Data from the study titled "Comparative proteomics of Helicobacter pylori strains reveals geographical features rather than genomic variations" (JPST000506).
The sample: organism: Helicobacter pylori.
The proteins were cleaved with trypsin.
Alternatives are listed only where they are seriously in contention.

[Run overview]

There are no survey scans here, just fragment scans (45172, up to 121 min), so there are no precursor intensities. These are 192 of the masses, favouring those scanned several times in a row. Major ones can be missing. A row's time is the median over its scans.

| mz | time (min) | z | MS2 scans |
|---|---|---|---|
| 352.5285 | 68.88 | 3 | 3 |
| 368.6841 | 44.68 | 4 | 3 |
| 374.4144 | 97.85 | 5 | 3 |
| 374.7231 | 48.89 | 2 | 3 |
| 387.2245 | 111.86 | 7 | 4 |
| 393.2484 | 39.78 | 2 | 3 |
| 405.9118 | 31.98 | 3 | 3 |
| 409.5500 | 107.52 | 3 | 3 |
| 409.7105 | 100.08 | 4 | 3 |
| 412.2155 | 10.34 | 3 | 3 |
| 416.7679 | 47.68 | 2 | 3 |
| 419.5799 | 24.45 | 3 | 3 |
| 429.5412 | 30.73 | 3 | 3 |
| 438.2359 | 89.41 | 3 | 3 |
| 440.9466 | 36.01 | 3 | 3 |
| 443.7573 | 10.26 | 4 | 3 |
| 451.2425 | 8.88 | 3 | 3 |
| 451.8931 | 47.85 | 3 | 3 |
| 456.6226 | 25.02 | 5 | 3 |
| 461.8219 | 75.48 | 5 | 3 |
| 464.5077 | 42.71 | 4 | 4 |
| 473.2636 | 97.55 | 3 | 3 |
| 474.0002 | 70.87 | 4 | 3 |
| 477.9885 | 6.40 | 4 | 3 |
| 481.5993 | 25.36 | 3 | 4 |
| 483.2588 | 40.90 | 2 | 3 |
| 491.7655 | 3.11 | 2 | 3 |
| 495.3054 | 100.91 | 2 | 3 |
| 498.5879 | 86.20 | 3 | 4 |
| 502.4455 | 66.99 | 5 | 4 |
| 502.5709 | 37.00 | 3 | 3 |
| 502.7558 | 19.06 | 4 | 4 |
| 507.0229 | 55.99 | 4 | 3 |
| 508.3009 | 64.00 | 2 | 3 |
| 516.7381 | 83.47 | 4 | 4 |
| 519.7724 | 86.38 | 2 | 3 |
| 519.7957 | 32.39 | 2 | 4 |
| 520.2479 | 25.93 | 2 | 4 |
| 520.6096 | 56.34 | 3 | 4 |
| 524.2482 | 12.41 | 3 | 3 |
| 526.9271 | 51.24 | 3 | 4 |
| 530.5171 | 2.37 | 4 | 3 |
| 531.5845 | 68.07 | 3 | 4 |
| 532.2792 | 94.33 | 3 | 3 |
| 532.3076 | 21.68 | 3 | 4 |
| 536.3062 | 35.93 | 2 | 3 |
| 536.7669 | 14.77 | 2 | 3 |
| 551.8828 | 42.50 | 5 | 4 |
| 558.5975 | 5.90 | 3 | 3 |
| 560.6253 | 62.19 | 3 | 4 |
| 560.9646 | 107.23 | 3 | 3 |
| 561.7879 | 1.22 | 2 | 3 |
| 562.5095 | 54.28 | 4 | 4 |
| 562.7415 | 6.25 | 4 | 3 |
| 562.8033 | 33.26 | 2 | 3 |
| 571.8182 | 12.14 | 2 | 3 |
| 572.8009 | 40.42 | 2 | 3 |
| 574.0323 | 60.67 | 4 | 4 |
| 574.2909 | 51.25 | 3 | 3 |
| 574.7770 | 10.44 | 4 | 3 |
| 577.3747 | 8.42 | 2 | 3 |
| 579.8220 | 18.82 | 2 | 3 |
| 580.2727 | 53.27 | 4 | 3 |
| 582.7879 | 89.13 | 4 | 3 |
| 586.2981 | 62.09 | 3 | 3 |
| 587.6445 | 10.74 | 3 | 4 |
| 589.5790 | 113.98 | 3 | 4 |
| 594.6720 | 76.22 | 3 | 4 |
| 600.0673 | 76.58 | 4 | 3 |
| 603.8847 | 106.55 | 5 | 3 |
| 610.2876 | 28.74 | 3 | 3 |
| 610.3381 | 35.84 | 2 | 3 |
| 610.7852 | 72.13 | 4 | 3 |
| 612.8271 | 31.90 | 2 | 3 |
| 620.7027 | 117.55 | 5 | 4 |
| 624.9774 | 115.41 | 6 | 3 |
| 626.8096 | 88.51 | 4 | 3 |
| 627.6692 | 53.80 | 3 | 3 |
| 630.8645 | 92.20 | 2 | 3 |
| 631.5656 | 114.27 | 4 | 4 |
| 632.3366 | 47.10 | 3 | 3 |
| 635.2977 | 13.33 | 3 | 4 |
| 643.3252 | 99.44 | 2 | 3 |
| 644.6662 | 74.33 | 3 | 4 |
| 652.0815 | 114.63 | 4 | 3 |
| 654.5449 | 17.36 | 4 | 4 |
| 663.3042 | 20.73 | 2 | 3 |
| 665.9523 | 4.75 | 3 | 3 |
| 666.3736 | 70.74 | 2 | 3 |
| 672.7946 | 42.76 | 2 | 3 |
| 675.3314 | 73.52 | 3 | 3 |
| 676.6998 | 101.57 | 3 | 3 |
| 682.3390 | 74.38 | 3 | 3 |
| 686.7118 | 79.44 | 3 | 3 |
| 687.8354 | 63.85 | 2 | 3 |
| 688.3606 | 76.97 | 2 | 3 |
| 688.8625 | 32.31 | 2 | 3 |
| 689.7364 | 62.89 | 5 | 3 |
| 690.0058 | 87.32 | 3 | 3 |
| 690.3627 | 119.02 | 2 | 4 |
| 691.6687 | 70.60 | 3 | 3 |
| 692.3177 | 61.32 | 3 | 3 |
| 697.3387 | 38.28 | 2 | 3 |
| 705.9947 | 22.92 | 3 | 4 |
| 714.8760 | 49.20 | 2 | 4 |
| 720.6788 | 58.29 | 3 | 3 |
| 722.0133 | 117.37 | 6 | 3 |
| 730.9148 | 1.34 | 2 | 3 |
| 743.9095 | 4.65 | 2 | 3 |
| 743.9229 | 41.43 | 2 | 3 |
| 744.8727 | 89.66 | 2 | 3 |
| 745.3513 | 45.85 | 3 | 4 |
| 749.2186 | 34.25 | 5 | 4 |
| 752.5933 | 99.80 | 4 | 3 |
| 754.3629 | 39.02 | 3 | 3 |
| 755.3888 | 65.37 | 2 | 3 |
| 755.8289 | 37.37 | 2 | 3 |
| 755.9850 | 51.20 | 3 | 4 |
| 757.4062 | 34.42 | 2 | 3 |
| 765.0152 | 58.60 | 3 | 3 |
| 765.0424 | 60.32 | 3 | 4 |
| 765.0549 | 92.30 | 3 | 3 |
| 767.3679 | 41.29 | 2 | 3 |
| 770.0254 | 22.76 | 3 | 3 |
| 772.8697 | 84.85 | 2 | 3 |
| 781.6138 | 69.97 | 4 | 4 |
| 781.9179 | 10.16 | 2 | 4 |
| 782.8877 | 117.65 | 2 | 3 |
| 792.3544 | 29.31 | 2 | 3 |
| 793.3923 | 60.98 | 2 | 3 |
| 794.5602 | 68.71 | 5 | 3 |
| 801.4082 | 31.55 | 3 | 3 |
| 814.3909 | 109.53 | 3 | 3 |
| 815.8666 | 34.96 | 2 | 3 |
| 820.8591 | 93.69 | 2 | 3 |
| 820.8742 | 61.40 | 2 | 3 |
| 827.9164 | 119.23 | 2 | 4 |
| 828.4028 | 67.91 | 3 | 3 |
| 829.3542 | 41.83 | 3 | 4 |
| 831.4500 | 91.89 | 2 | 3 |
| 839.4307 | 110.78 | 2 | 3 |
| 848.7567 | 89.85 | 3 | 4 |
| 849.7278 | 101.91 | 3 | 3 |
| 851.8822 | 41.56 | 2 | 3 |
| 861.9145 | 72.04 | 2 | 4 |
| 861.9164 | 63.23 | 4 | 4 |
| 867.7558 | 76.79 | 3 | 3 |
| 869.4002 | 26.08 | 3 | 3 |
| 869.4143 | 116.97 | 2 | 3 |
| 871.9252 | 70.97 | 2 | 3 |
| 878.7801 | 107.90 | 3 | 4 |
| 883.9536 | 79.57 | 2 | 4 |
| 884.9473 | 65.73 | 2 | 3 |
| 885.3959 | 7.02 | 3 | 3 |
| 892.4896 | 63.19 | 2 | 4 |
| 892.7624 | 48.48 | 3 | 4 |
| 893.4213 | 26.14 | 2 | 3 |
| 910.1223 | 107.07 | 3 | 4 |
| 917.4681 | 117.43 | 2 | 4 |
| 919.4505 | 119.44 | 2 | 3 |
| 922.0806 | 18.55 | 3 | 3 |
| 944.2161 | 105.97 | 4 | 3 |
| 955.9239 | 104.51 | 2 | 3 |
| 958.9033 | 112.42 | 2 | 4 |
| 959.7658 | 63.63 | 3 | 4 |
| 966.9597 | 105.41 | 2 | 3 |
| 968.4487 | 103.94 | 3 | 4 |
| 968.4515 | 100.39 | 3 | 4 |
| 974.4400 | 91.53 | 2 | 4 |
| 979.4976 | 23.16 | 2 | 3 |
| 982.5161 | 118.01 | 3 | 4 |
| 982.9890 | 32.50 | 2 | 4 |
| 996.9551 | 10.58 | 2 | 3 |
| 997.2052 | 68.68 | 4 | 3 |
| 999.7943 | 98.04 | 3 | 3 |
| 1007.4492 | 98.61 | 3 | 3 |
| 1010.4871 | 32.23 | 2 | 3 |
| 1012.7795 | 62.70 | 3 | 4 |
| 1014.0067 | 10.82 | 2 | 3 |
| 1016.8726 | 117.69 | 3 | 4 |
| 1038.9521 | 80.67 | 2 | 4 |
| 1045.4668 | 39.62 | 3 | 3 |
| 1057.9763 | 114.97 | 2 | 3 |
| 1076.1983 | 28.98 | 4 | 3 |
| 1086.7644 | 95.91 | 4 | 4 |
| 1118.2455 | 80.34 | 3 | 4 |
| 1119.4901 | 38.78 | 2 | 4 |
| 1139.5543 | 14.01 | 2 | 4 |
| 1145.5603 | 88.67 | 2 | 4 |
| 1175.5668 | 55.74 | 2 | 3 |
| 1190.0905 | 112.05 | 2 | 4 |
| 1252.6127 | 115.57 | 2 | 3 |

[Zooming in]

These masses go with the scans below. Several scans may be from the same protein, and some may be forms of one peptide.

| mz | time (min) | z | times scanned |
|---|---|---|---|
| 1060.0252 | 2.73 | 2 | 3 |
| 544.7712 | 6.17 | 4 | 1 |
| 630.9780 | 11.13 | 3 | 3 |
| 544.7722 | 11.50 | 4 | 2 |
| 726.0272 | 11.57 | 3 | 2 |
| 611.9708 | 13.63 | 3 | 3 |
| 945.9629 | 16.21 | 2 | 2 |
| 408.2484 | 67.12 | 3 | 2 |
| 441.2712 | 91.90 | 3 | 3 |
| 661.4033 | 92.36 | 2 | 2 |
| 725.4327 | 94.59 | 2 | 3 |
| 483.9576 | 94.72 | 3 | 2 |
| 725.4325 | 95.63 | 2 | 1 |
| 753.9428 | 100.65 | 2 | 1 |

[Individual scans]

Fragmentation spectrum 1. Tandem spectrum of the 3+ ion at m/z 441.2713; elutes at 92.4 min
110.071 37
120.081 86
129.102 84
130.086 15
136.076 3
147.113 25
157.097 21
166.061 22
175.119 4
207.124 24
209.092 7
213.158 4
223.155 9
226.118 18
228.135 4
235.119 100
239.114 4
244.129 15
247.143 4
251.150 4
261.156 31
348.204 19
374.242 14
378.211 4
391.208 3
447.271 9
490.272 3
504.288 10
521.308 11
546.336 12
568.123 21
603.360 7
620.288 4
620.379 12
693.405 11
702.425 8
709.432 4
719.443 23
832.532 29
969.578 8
Interpretation: VGVPHIVVFLNK
Estimated probability: 99%
From: Elongation factor Tu (tuf, P56003)
Peak labels:
110.071  imm(H)
120.081  imm(F)
129.102  a(2)
130.086  y(1)-NH3
147.113  y(1)
157.097  b(2)
207.124  int(PH-CO)
213.158  int(IV)
223.155  int(HI-CO)
228.135  int(LN)
235.119  int(PH)
244.129  y(2)-NH3
247.143  int(VF)
251.150  int(HI)
261.156  y(2)
348.204  int(PHI)
374.242  y(3)
391.208  int(GVPH)
447.271  int(VPHI)
490.272  b(5)
504.288  y(4)-NH3
521.308  y(4)
546.336  int(PHIVV)
603.360  b(6)
620.379  y(5)
693.405  int(PHIVVF)
702.425  b(7)
719.443  y(6)
832.532  y(7)
969.578  y(8)

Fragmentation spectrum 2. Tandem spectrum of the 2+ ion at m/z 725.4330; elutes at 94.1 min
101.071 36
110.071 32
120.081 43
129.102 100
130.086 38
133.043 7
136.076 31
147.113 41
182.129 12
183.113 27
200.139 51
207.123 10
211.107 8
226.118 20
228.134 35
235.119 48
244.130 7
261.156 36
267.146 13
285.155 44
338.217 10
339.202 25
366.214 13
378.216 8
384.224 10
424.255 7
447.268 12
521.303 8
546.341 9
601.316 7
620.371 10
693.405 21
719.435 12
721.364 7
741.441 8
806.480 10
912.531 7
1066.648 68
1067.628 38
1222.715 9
Against scan 1, the neutral mass is about 128.06 Da heavier. Shared peaks include scan 1's y(1), y(2), y(4), y(5) and y(6). Moved by the same mass: scan 1's b(2) to 285.155 (b(3) here).
Interpretation: QVGVPHIVVFLNK
Estimated probability: 99%
From: Elongation factor Tu (tuf, P56003)
Peak labels:
101.071  a(1)
110.071  imm(H)
120.081  imm(F)
129.102  y(1)-H2O
130.086  y(1)-NH3
147.113  y(1)
200.139  a(2)
207.123  int(PH-CO)
211.107  b(2)-NH3
228.134  b(2)
235.119  int(PH)
244.130  y(2)-NH3
261.156  y(2)
267.146  b(3)-H2O
285.155  b(3)
366.214  b(7)++
384.224  b(4)
447.268  int(VPHI)
521.303  y(4)
546.341  int(PHIVV)
601.316  b(6)-NH3
620.371  y(5)
693.405  int(PHIVVF)
719.435  y(6)
912.531  b(9)-NH3
1066.648  y(9)
1222.715  y(11)

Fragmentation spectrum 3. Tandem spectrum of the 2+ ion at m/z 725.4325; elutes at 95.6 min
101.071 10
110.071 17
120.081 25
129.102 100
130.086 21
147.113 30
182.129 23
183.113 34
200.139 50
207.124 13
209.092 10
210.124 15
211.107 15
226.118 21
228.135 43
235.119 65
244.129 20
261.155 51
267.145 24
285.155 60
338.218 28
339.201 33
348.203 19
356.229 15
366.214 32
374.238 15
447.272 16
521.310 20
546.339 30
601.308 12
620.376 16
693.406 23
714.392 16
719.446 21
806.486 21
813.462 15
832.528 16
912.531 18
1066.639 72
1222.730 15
Same precursor as scan 2, but 2 min later. The peaks in common include scan 2's b(7)++, y(1), y(2), y(4), y(5), y(6), y(9) and y(11).
Interpretation: QVGVPHIVVFLNK
Estimated probability: 99%
From: Elongation factor Tu (tuf, P56003)
Peak labels:
101.071  a(1)
110.071  imm(H)
120.081  imm(F)
129.102  y(1)-H2O
130.086  y(1)-NH3
147.113  y(1)
200.139  a(2)
207.124  int(PH-CO)
210.124  b(2)-H2O
211.107  b(2)-NH3
228.135  b(2)
235.119  int(PH)
244.129  y(2)-NH3
261.155  y(2)
267.145  b(3)-H2O
285.155  b(3)
348.203  int(PHI)
356.229  y(3)-H2O
366.214  b(7)++
374.238  y(3)
447.272  int(VPHI)
521.310  y(4)
546.339  int(PHIVV)
601.308  b(6)-NH3
620.376  y(5)
693.406  int(PHIVVF)
714.392  b(7)-NH3
719.446  y(6)
813.462  b(8)-NH3
832.528  y(7)
912.531  b(9)-NH3
1066.639  y(9)
1222.730  y(11)

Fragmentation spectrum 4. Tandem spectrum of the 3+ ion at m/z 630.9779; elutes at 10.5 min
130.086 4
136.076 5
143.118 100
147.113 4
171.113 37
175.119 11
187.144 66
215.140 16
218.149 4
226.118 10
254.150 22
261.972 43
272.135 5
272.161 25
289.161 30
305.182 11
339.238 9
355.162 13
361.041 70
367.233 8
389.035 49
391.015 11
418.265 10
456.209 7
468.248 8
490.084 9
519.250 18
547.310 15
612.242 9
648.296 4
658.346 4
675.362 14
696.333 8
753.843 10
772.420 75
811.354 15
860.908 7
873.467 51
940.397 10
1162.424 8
Interpretation: GITIATSH[Carbamidomethyl]IEYETENR
Estimated probability: 65%
From: Elongation factor Tu (tuf, P56003), if the peptide is right
Peak labels:
136.076  imm(Y)
143.118  a(2)
171.113  b(2)
175.119  y(1)
254.150  b(3)-H2O
272.135  y(2)-NH3
272.161  b(3)
289.161  y(2)
367.233  b(4)-H2O
519.250  y(4)
648.296  y(5)
753.843  y(12)++
811.354  y(6)
860.908  y(14)++
940.397  y(7)

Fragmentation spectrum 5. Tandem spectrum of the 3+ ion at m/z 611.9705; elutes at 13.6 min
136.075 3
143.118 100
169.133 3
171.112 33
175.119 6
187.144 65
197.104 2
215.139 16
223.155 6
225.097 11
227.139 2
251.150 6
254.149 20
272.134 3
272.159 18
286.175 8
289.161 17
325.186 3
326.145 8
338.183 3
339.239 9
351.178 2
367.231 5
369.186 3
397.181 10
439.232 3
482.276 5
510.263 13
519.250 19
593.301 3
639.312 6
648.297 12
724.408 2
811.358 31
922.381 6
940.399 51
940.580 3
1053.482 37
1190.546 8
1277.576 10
Interpretation: GITIATSHIEYETENR
Estimated probability: 99%
From: Elongation factor Tu (tuf, P56003)
Peak labels:
136.075  imm(Y)
143.118  a(2)
171.112  b(2)
175.119  y(1)
187.144  int(IT-CO)
197.104  int(SH-CO)
215.139  int(IT)
223.155  int(HI-CO)
225.097  int(SH)
251.150  int(HI)
254.149  b(3)-H2O
272.134  y(2)-NH3
272.159  b(3)
286.175  int(TIA)
289.161  y(2)
326.145  int(TSH)
338.183  int(SHI)
367.231  b(4)-H2O
397.181  y(6)-H2O++
439.232  int(TSHI)
519.250  y(4)
648.297  y(5)
811.358  y(6)
922.381  y(7)-H2O
940.399  y(7)
1053.482  y(8)
1190.546  y(9)
1277.576  y(10)

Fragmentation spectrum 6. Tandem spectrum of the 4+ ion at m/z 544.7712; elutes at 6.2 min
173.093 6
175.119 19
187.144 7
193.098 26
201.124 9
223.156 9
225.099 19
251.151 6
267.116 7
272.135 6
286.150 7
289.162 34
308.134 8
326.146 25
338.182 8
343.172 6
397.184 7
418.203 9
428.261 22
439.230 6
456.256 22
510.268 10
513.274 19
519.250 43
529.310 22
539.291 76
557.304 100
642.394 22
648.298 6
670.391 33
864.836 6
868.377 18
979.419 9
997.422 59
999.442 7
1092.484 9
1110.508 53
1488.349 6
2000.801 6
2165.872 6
Interpretation: no confident match

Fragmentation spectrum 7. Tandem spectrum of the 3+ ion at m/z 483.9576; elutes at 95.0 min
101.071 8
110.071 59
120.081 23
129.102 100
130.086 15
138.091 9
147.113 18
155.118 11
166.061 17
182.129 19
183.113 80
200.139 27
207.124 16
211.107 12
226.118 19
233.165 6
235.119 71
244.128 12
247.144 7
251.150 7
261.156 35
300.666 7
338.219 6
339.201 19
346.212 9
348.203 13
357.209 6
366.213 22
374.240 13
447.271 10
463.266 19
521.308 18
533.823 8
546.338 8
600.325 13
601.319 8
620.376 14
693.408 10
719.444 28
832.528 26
Same neutral mass as scan 2, at another charge. Recurring here: scan 2's b(7)++, y(1), y(2), y(4), y(5) and y(6).
Interpretation: QVGVPHIVVFLNK
Estimated probability: 99%
From: Elongation factor Tu (tuf, P56003)
Peak labels:
101.071  a(1)
110.071  imm(H)
120.081  imm(F)
129.102  y(1)-H2O
130.086  y(1)-NH3
147.113  y(1)
200.139  a(2)
207.124  int(PH-CO)
211.107  b(2)-NH3
235.119  int(PH)
244.128  y(2)-NH3
247.144  int(VF)
251.150  int(HI)
261.156  y(2)
300.666  b(6)-H2O++
346.212  int(VVF)
348.203  int(PHI)
357.209  y(3)-NH3
366.213  b(7)++
374.240  y(3)
447.271  int(VPHI)
463.266  b(5)-H2O
521.308  y(4)
533.823  y(9)++
546.338  int(PHIVV)
600.325  b(6)-H2O
620.376  y(5)
693.408  int(PHIVVF)
719.444  y(6)
832.528  y(7)

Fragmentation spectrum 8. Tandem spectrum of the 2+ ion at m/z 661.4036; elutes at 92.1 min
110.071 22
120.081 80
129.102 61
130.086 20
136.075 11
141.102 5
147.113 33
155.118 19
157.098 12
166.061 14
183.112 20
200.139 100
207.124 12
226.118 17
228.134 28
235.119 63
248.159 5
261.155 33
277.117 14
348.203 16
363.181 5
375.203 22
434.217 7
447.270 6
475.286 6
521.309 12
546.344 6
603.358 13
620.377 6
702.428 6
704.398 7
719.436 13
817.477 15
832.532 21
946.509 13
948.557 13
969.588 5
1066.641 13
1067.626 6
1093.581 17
The same neutral mass as scan 1, in a different charge state and at about the same time. Recurring here: scan 1's b(7), y(1), y(2), y(4), y(5), y(6), y(7) and y(8).
Interpretation: VGVPHIVVFLNK
Estimated probability: 99%
From: Elongation factor Tu (tuf, P56003)
Peak labels:
110.071  imm(H)
120.081  imm(F)
129.102  a(2)
130.086  y(1)-NH3
147.113  y(1)
157.098  b(2)
200.139  int(LN-CO)
207.124  int(PH-CO)
228.134  int(LN)
235.119  int(PH)
261.155  y(2)
348.203  int(PHI)
375.203  int(FLN)
447.270  int(VPHI)
521.309  y(4)
546.344  int(PHIVV)
603.358  b(6)
620.377  y(5)
702.428  b(7)
719.436  y(6)
832.532  y(7)
948.557  b(9)
969.588  y(8)
1066.641  y(9)

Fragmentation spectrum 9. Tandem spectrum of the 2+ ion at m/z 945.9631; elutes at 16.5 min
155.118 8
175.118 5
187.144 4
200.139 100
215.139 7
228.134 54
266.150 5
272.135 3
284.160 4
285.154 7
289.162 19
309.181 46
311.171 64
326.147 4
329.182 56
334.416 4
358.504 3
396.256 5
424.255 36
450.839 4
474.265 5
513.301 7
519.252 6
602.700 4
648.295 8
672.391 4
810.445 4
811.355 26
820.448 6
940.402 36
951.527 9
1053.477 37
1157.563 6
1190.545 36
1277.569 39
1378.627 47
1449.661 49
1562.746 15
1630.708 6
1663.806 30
Against scan 5, this peptide measures about 57.02 Da heavier. Recurring here: that scan's y(2), y(4), y(5), y(6), y(7), y(8), y(9) and y(10). Shifted by that mass: scan 5's b(2) to 228.134, b(3) to 329.182.
Interpretation: [Carbamidomethyl]-GITIATSHIEYETENR
Estimated probability: 70%
From: Elongation factor Tu (tuf, P56003), if the peptide is right
Peak labels:
175.118  y(1)
187.144  int(IT-CO)
200.139  a(2)
215.139  int(IT)
228.134  b(2)
272.135  y(2)-NH3
289.162  y(2)
311.171  b(3)-H2O
326.147  int(TSH)
329.182  b(3)
424.255  b(4)-H2O
513.301  b(5)
519.252  y(4)
648.295  y(5)
811.355  y(6)
940.402  y(7)
951.527  b(9)
1053.477  y(8)
1190.545  y(9)
1277.569  y(10)
1378.627  y(11)
1449.661  y(12)
1562.746  y(13)
1663.806  y(14)

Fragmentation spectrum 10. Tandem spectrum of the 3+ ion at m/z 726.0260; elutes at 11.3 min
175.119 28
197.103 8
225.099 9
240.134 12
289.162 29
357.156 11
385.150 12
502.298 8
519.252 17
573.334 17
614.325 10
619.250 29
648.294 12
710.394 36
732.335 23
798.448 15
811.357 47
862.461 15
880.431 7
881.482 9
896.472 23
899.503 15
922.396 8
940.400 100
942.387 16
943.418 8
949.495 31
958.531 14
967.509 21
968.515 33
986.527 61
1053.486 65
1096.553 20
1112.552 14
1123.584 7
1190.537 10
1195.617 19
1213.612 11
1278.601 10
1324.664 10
Interpretation: [Carbamidomethyl]-ERGITIATSHIEYETENR
Estimated probability: 45%
Alternatives: E[Carbamidomethyl]RGITIATSHIEYETENR (15%)
From: Elongation factor Tu (tuf, P56003), if the peptide is right
Peak labels (first sequence):
175.119  y(1)
197.103  int(SH-CO)
225.099  int(SH)
289.162  y(2)
519.252  y(4)
614.325  b(5)
648.294  y(5)
798.448  b(7)
811.357  y(6)
880.431  y(15)-NH3++
881.482  b(8)-H2O
922.396  y(7)-H2O
940.400  y(7)
958.531  a(9)
968.515  b(9)-H2O
986.527  b(9)
1053.486  y(8)
1123.584  b(10)
1190.537  y(9)

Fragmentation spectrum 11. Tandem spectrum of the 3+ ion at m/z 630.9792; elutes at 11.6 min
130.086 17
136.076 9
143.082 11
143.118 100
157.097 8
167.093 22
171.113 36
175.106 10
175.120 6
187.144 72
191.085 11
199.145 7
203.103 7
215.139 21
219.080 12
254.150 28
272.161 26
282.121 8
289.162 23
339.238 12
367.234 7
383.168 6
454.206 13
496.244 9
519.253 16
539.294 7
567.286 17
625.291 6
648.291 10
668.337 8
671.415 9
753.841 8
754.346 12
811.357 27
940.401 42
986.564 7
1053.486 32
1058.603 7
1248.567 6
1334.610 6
Relative to scan 5, this peptide measures about 57.03 Da heavier. The peaks in common include that scan's b(3), y(1), y(2), y(4), y(5), y(6), y(7) and y(8). Shifted by that mass: scan 5's y(10) to 1334.610.
Interpretation: GITIATSH[Carbamidomethyl]IEYETENR
Estimated probability: 70%
From: Elongation factor Tu (tuf, P56003), if the peptide is right
Peak labels:
136.076  imm(Y)
143.118  a(2)
171.113  b(2)
175.120  y(1)
187.144  int(IT-CO)
215.139  int(IT)
254.150  b(3)-H2O
272.161  b(3)
282.121  int(SH[Carbamidomethyl])
289.162  y(2)
367.234  b(4)-H2O
383.168  int(TSH[Carbamidomethyl])
454.206  int(ATSH[Carbamidomethyl])
519.253  y(4)
648.291  y(5)
753.841  y(12)++
754.346  y(12)++ M+1
811.357  y(6)
940.401  y(7)
1053.486  y(8)
1334.610  y(10)

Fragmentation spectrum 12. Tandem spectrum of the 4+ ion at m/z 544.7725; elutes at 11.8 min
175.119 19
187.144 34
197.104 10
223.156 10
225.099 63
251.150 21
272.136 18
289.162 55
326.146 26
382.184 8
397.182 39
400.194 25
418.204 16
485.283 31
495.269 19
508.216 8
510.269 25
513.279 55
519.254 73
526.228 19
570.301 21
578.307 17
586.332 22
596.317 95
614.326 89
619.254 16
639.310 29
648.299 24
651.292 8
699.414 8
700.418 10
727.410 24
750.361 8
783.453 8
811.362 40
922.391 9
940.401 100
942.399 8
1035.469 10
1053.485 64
Relative to scan 5, this peptide measures about 342.17 Da heavier. Recurring here: that scan's y(1), y(2), y(4), y(5), y(6), y(7) and y(8). Moved by the same mass: that scan's b(2) to 513.279 (b(4) here), b(3) to 614.326 (b(5) here).
Interpretation: [Carbamidomethyl]-ERGITIATSHIEYETENR
Estimated probability: 75%
From: Elongation factor Tu (tuf, P56003), if the peptide is right
Peak labels:
175.119  y(1)
197.104  int(SH-CO)
223.156  int(HI-CO)
225.099  int(SH)
251.150  int(HI)
272.136  y(2)-NH3
289.162  y(2)
326.146  b(2)-NH3
382.184  b(3)-H2O
397.182  int(ATSH)
400.194  b(3)
418.204  y(3)
485.283  a(4)
495.269  b(4)-H2O
513.279  b(4)
519.254  y(4)
586.332  a(5)
596.317  b(5)-H2O
614.326  b(5)
648.299  y(5)
699.414  a(6)
727.410  b(6)
811.362  y(6)
922.391  y(7)-H2O
940.401  y(7)
1035.469  y(8)-H2O
1053.485  y(8)

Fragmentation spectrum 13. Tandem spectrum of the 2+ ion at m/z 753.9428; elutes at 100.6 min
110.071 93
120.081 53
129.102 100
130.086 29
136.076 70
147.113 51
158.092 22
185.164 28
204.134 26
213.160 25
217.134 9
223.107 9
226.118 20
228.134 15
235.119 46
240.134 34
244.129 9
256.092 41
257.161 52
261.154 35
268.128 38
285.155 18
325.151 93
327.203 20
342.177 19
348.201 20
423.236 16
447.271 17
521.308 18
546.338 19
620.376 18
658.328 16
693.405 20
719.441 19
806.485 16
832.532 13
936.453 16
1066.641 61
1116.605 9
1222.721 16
Interpretation: not identified

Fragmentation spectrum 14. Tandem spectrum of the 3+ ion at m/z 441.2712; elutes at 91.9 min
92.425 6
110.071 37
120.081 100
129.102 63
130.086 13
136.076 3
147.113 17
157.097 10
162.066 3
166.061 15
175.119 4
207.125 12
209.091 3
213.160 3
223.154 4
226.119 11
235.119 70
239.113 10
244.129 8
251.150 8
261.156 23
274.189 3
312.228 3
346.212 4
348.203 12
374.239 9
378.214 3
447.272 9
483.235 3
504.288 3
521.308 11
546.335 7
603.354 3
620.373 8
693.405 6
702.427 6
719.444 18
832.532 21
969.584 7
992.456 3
The same precursor as scan 1. The peaks in common include scan 1's y(1), y(2), y(3), y(4), y(5), y(6), y(7) and y(8).
Interpretation: VGVPHIVVFLNK
Estimated probability: 99%
From: Elongation factor Tu (tuf, P56003)
Peak labels:
110.071  imm(H)
120.081  imm(F)
129.102  a(2)
130.086  y(1)-NH3
147.113  y(1)
157.097  b(2)
207.125  int(PH-CO)
213.160  int(IV)
223.154  int(HI-CO)
235.119  int(PH)
244.129  y(2)-NH3
251.150  int(HI)
261.156  y(2)
312.228  int(IVV)
346.212  int(VVF)
348.203  int(PHI)
374.239  y(3)
447.272  int(VPHI)
504.288  y(4)-NH3
521.308  y(4)
546.335  int(PHIVV)
603.354  b(6)
620.373  y(5)
693.405  int(PHIVVF)
702.427  b(7)
719.444  y(6)
832.532  y(7)
969.584  y(8)

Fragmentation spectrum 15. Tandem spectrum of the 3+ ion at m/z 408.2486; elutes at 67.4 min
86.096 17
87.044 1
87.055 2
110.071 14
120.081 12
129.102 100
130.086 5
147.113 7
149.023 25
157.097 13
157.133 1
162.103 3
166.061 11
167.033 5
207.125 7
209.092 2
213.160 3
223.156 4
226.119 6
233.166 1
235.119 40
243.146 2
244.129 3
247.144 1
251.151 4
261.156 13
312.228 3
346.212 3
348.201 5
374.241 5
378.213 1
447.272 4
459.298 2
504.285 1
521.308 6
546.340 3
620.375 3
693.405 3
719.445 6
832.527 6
Relative to scan 14, the neutral mass is about 99.07 Da lighter. Recurring here: scan 14's y(1), y(2), y(3), y(4), y(5), y(6) and y(7).
Interpretation: GVPHIVVFLNK
Estimated probability: 99%
From: Elongation factor Tu (tuf, P56003)
Peak labels:
86.096  imm(L/I)
87.055  imm(N)
110.071  imm(H)
120.081  imm(F)
129.102  a(2)
130.086  y(1)-NH3
147.113  y(1)
157.097  b(2)
207.125  int(PH-CO)
213.160  int(IV)
223.156  int(HI-CO)
235.119  int(PH)
243.146  y(2)-H2O
244.129  y(2)-NH3
247.144  int(VF)
251.151  int(HI)
261.156  y(2)
312.228  int(IVV)
346.212  int(VVF)
348.201  int(PHI)
374.241  y(3)
447.272  int(VPHI)
459.298  int(IVVF)
521.308  y(4)
546.340  int(PHIVV)
620.375  y(5)
693.405  int(PHIVVF)
719.445  y(6)
832.527  y(7)

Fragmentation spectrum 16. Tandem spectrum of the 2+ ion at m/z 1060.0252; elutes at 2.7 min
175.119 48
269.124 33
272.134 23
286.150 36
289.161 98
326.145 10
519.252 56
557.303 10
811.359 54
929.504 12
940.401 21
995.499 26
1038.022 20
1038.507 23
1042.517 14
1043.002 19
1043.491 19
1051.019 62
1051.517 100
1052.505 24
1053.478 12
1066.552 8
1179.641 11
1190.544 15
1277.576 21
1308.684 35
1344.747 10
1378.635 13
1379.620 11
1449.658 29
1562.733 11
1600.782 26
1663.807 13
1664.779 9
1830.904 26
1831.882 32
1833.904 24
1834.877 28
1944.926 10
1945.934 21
Compared with scan 5, the neutral mass is about 285.15 Da heavier. The peaks in common include scan 5's y(1), y(2), y(4), y(6), y(7), y(8), y(9) and y(10). Shifted by that mass: scan 5's b(3) to 557.303 (b(5) here).
Interpretation: ERGITIATSHIEYETENR
Estimated probability: 99%
From: Elongation factor Tu (tuf, P56003)
Peak labels:
175.119  y(1)
269.124  b(2)-NH3
272.134  y(2)-NH3
286.150  b(2)
289.161  y(2)
326.145  b(3)-NH3
519.252  y(4)
557.303  b(5)
811.359  y(6)
929.504  b(9)
940.401  y(7)
995.499  y(17)++
1051.019  prec-H2O++
1051.517  prec-NH3++
1053.478  y(8)
1066.552  b(10)
1179.641  b(11)
1190.544  y(9)
1277.576  y(10)
1308.684  b(12)
1378.635  y(11)
1449.658  y(12)
1562.733  y(13)
1600.782  b(14)
1663.807  y(14)
1830.904  b(16)
1833.904  y(16)
1944.926  b(17)
1945.934  b(17) M+1

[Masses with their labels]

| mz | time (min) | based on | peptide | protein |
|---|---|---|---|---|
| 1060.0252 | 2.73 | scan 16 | ERGITIATSHIEYETENR | tuf |
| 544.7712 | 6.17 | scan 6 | unknown | - |
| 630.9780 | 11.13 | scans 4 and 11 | GITIATSH[Carbamidomethyl]IEYETENR (uncertain) | tuf, if the peptide is right |
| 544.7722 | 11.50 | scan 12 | [Carbamidomethyl]-ERGITIATSHIEYETENR (uncertain) | tuf, if the peptide is right |
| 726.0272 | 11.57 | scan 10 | [Carbamidomethyl]-ERGITIATSHIEYETENR (only a guess) | tuf, if the peptide is right |
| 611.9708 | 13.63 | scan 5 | GITIATSHIEYETENR | tuf |
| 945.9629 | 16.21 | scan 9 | [Carbamidomethyl]-GITIATSHIEYETENR (uncertain) | tuf, if the peptide is right |
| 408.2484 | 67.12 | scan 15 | GVPHIVVFLNK | tuf |
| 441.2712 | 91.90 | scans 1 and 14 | VGVPHIVVFLNK | tuf |
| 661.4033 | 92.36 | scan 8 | VGVPHIVVFLNK | tuf |
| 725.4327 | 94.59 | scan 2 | QVGVPHIVVFLNK | tuf |
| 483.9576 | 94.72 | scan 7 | QVGVPHIVVFLNK | tuf |
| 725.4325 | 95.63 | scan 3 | QVGVPHIVVFLNK | tuf |
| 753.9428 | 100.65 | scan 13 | unknown | - |

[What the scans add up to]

- Scans 1, 2, 3, 5, 7, 8, 14, 15 and 16: 5 peptides of Elongation factor Tu (tuf, P56003). These scans cover residues 58-75 and 125-137 of its 399 residues. Scans 4, 9, 10, 11 and 12 may belong here too.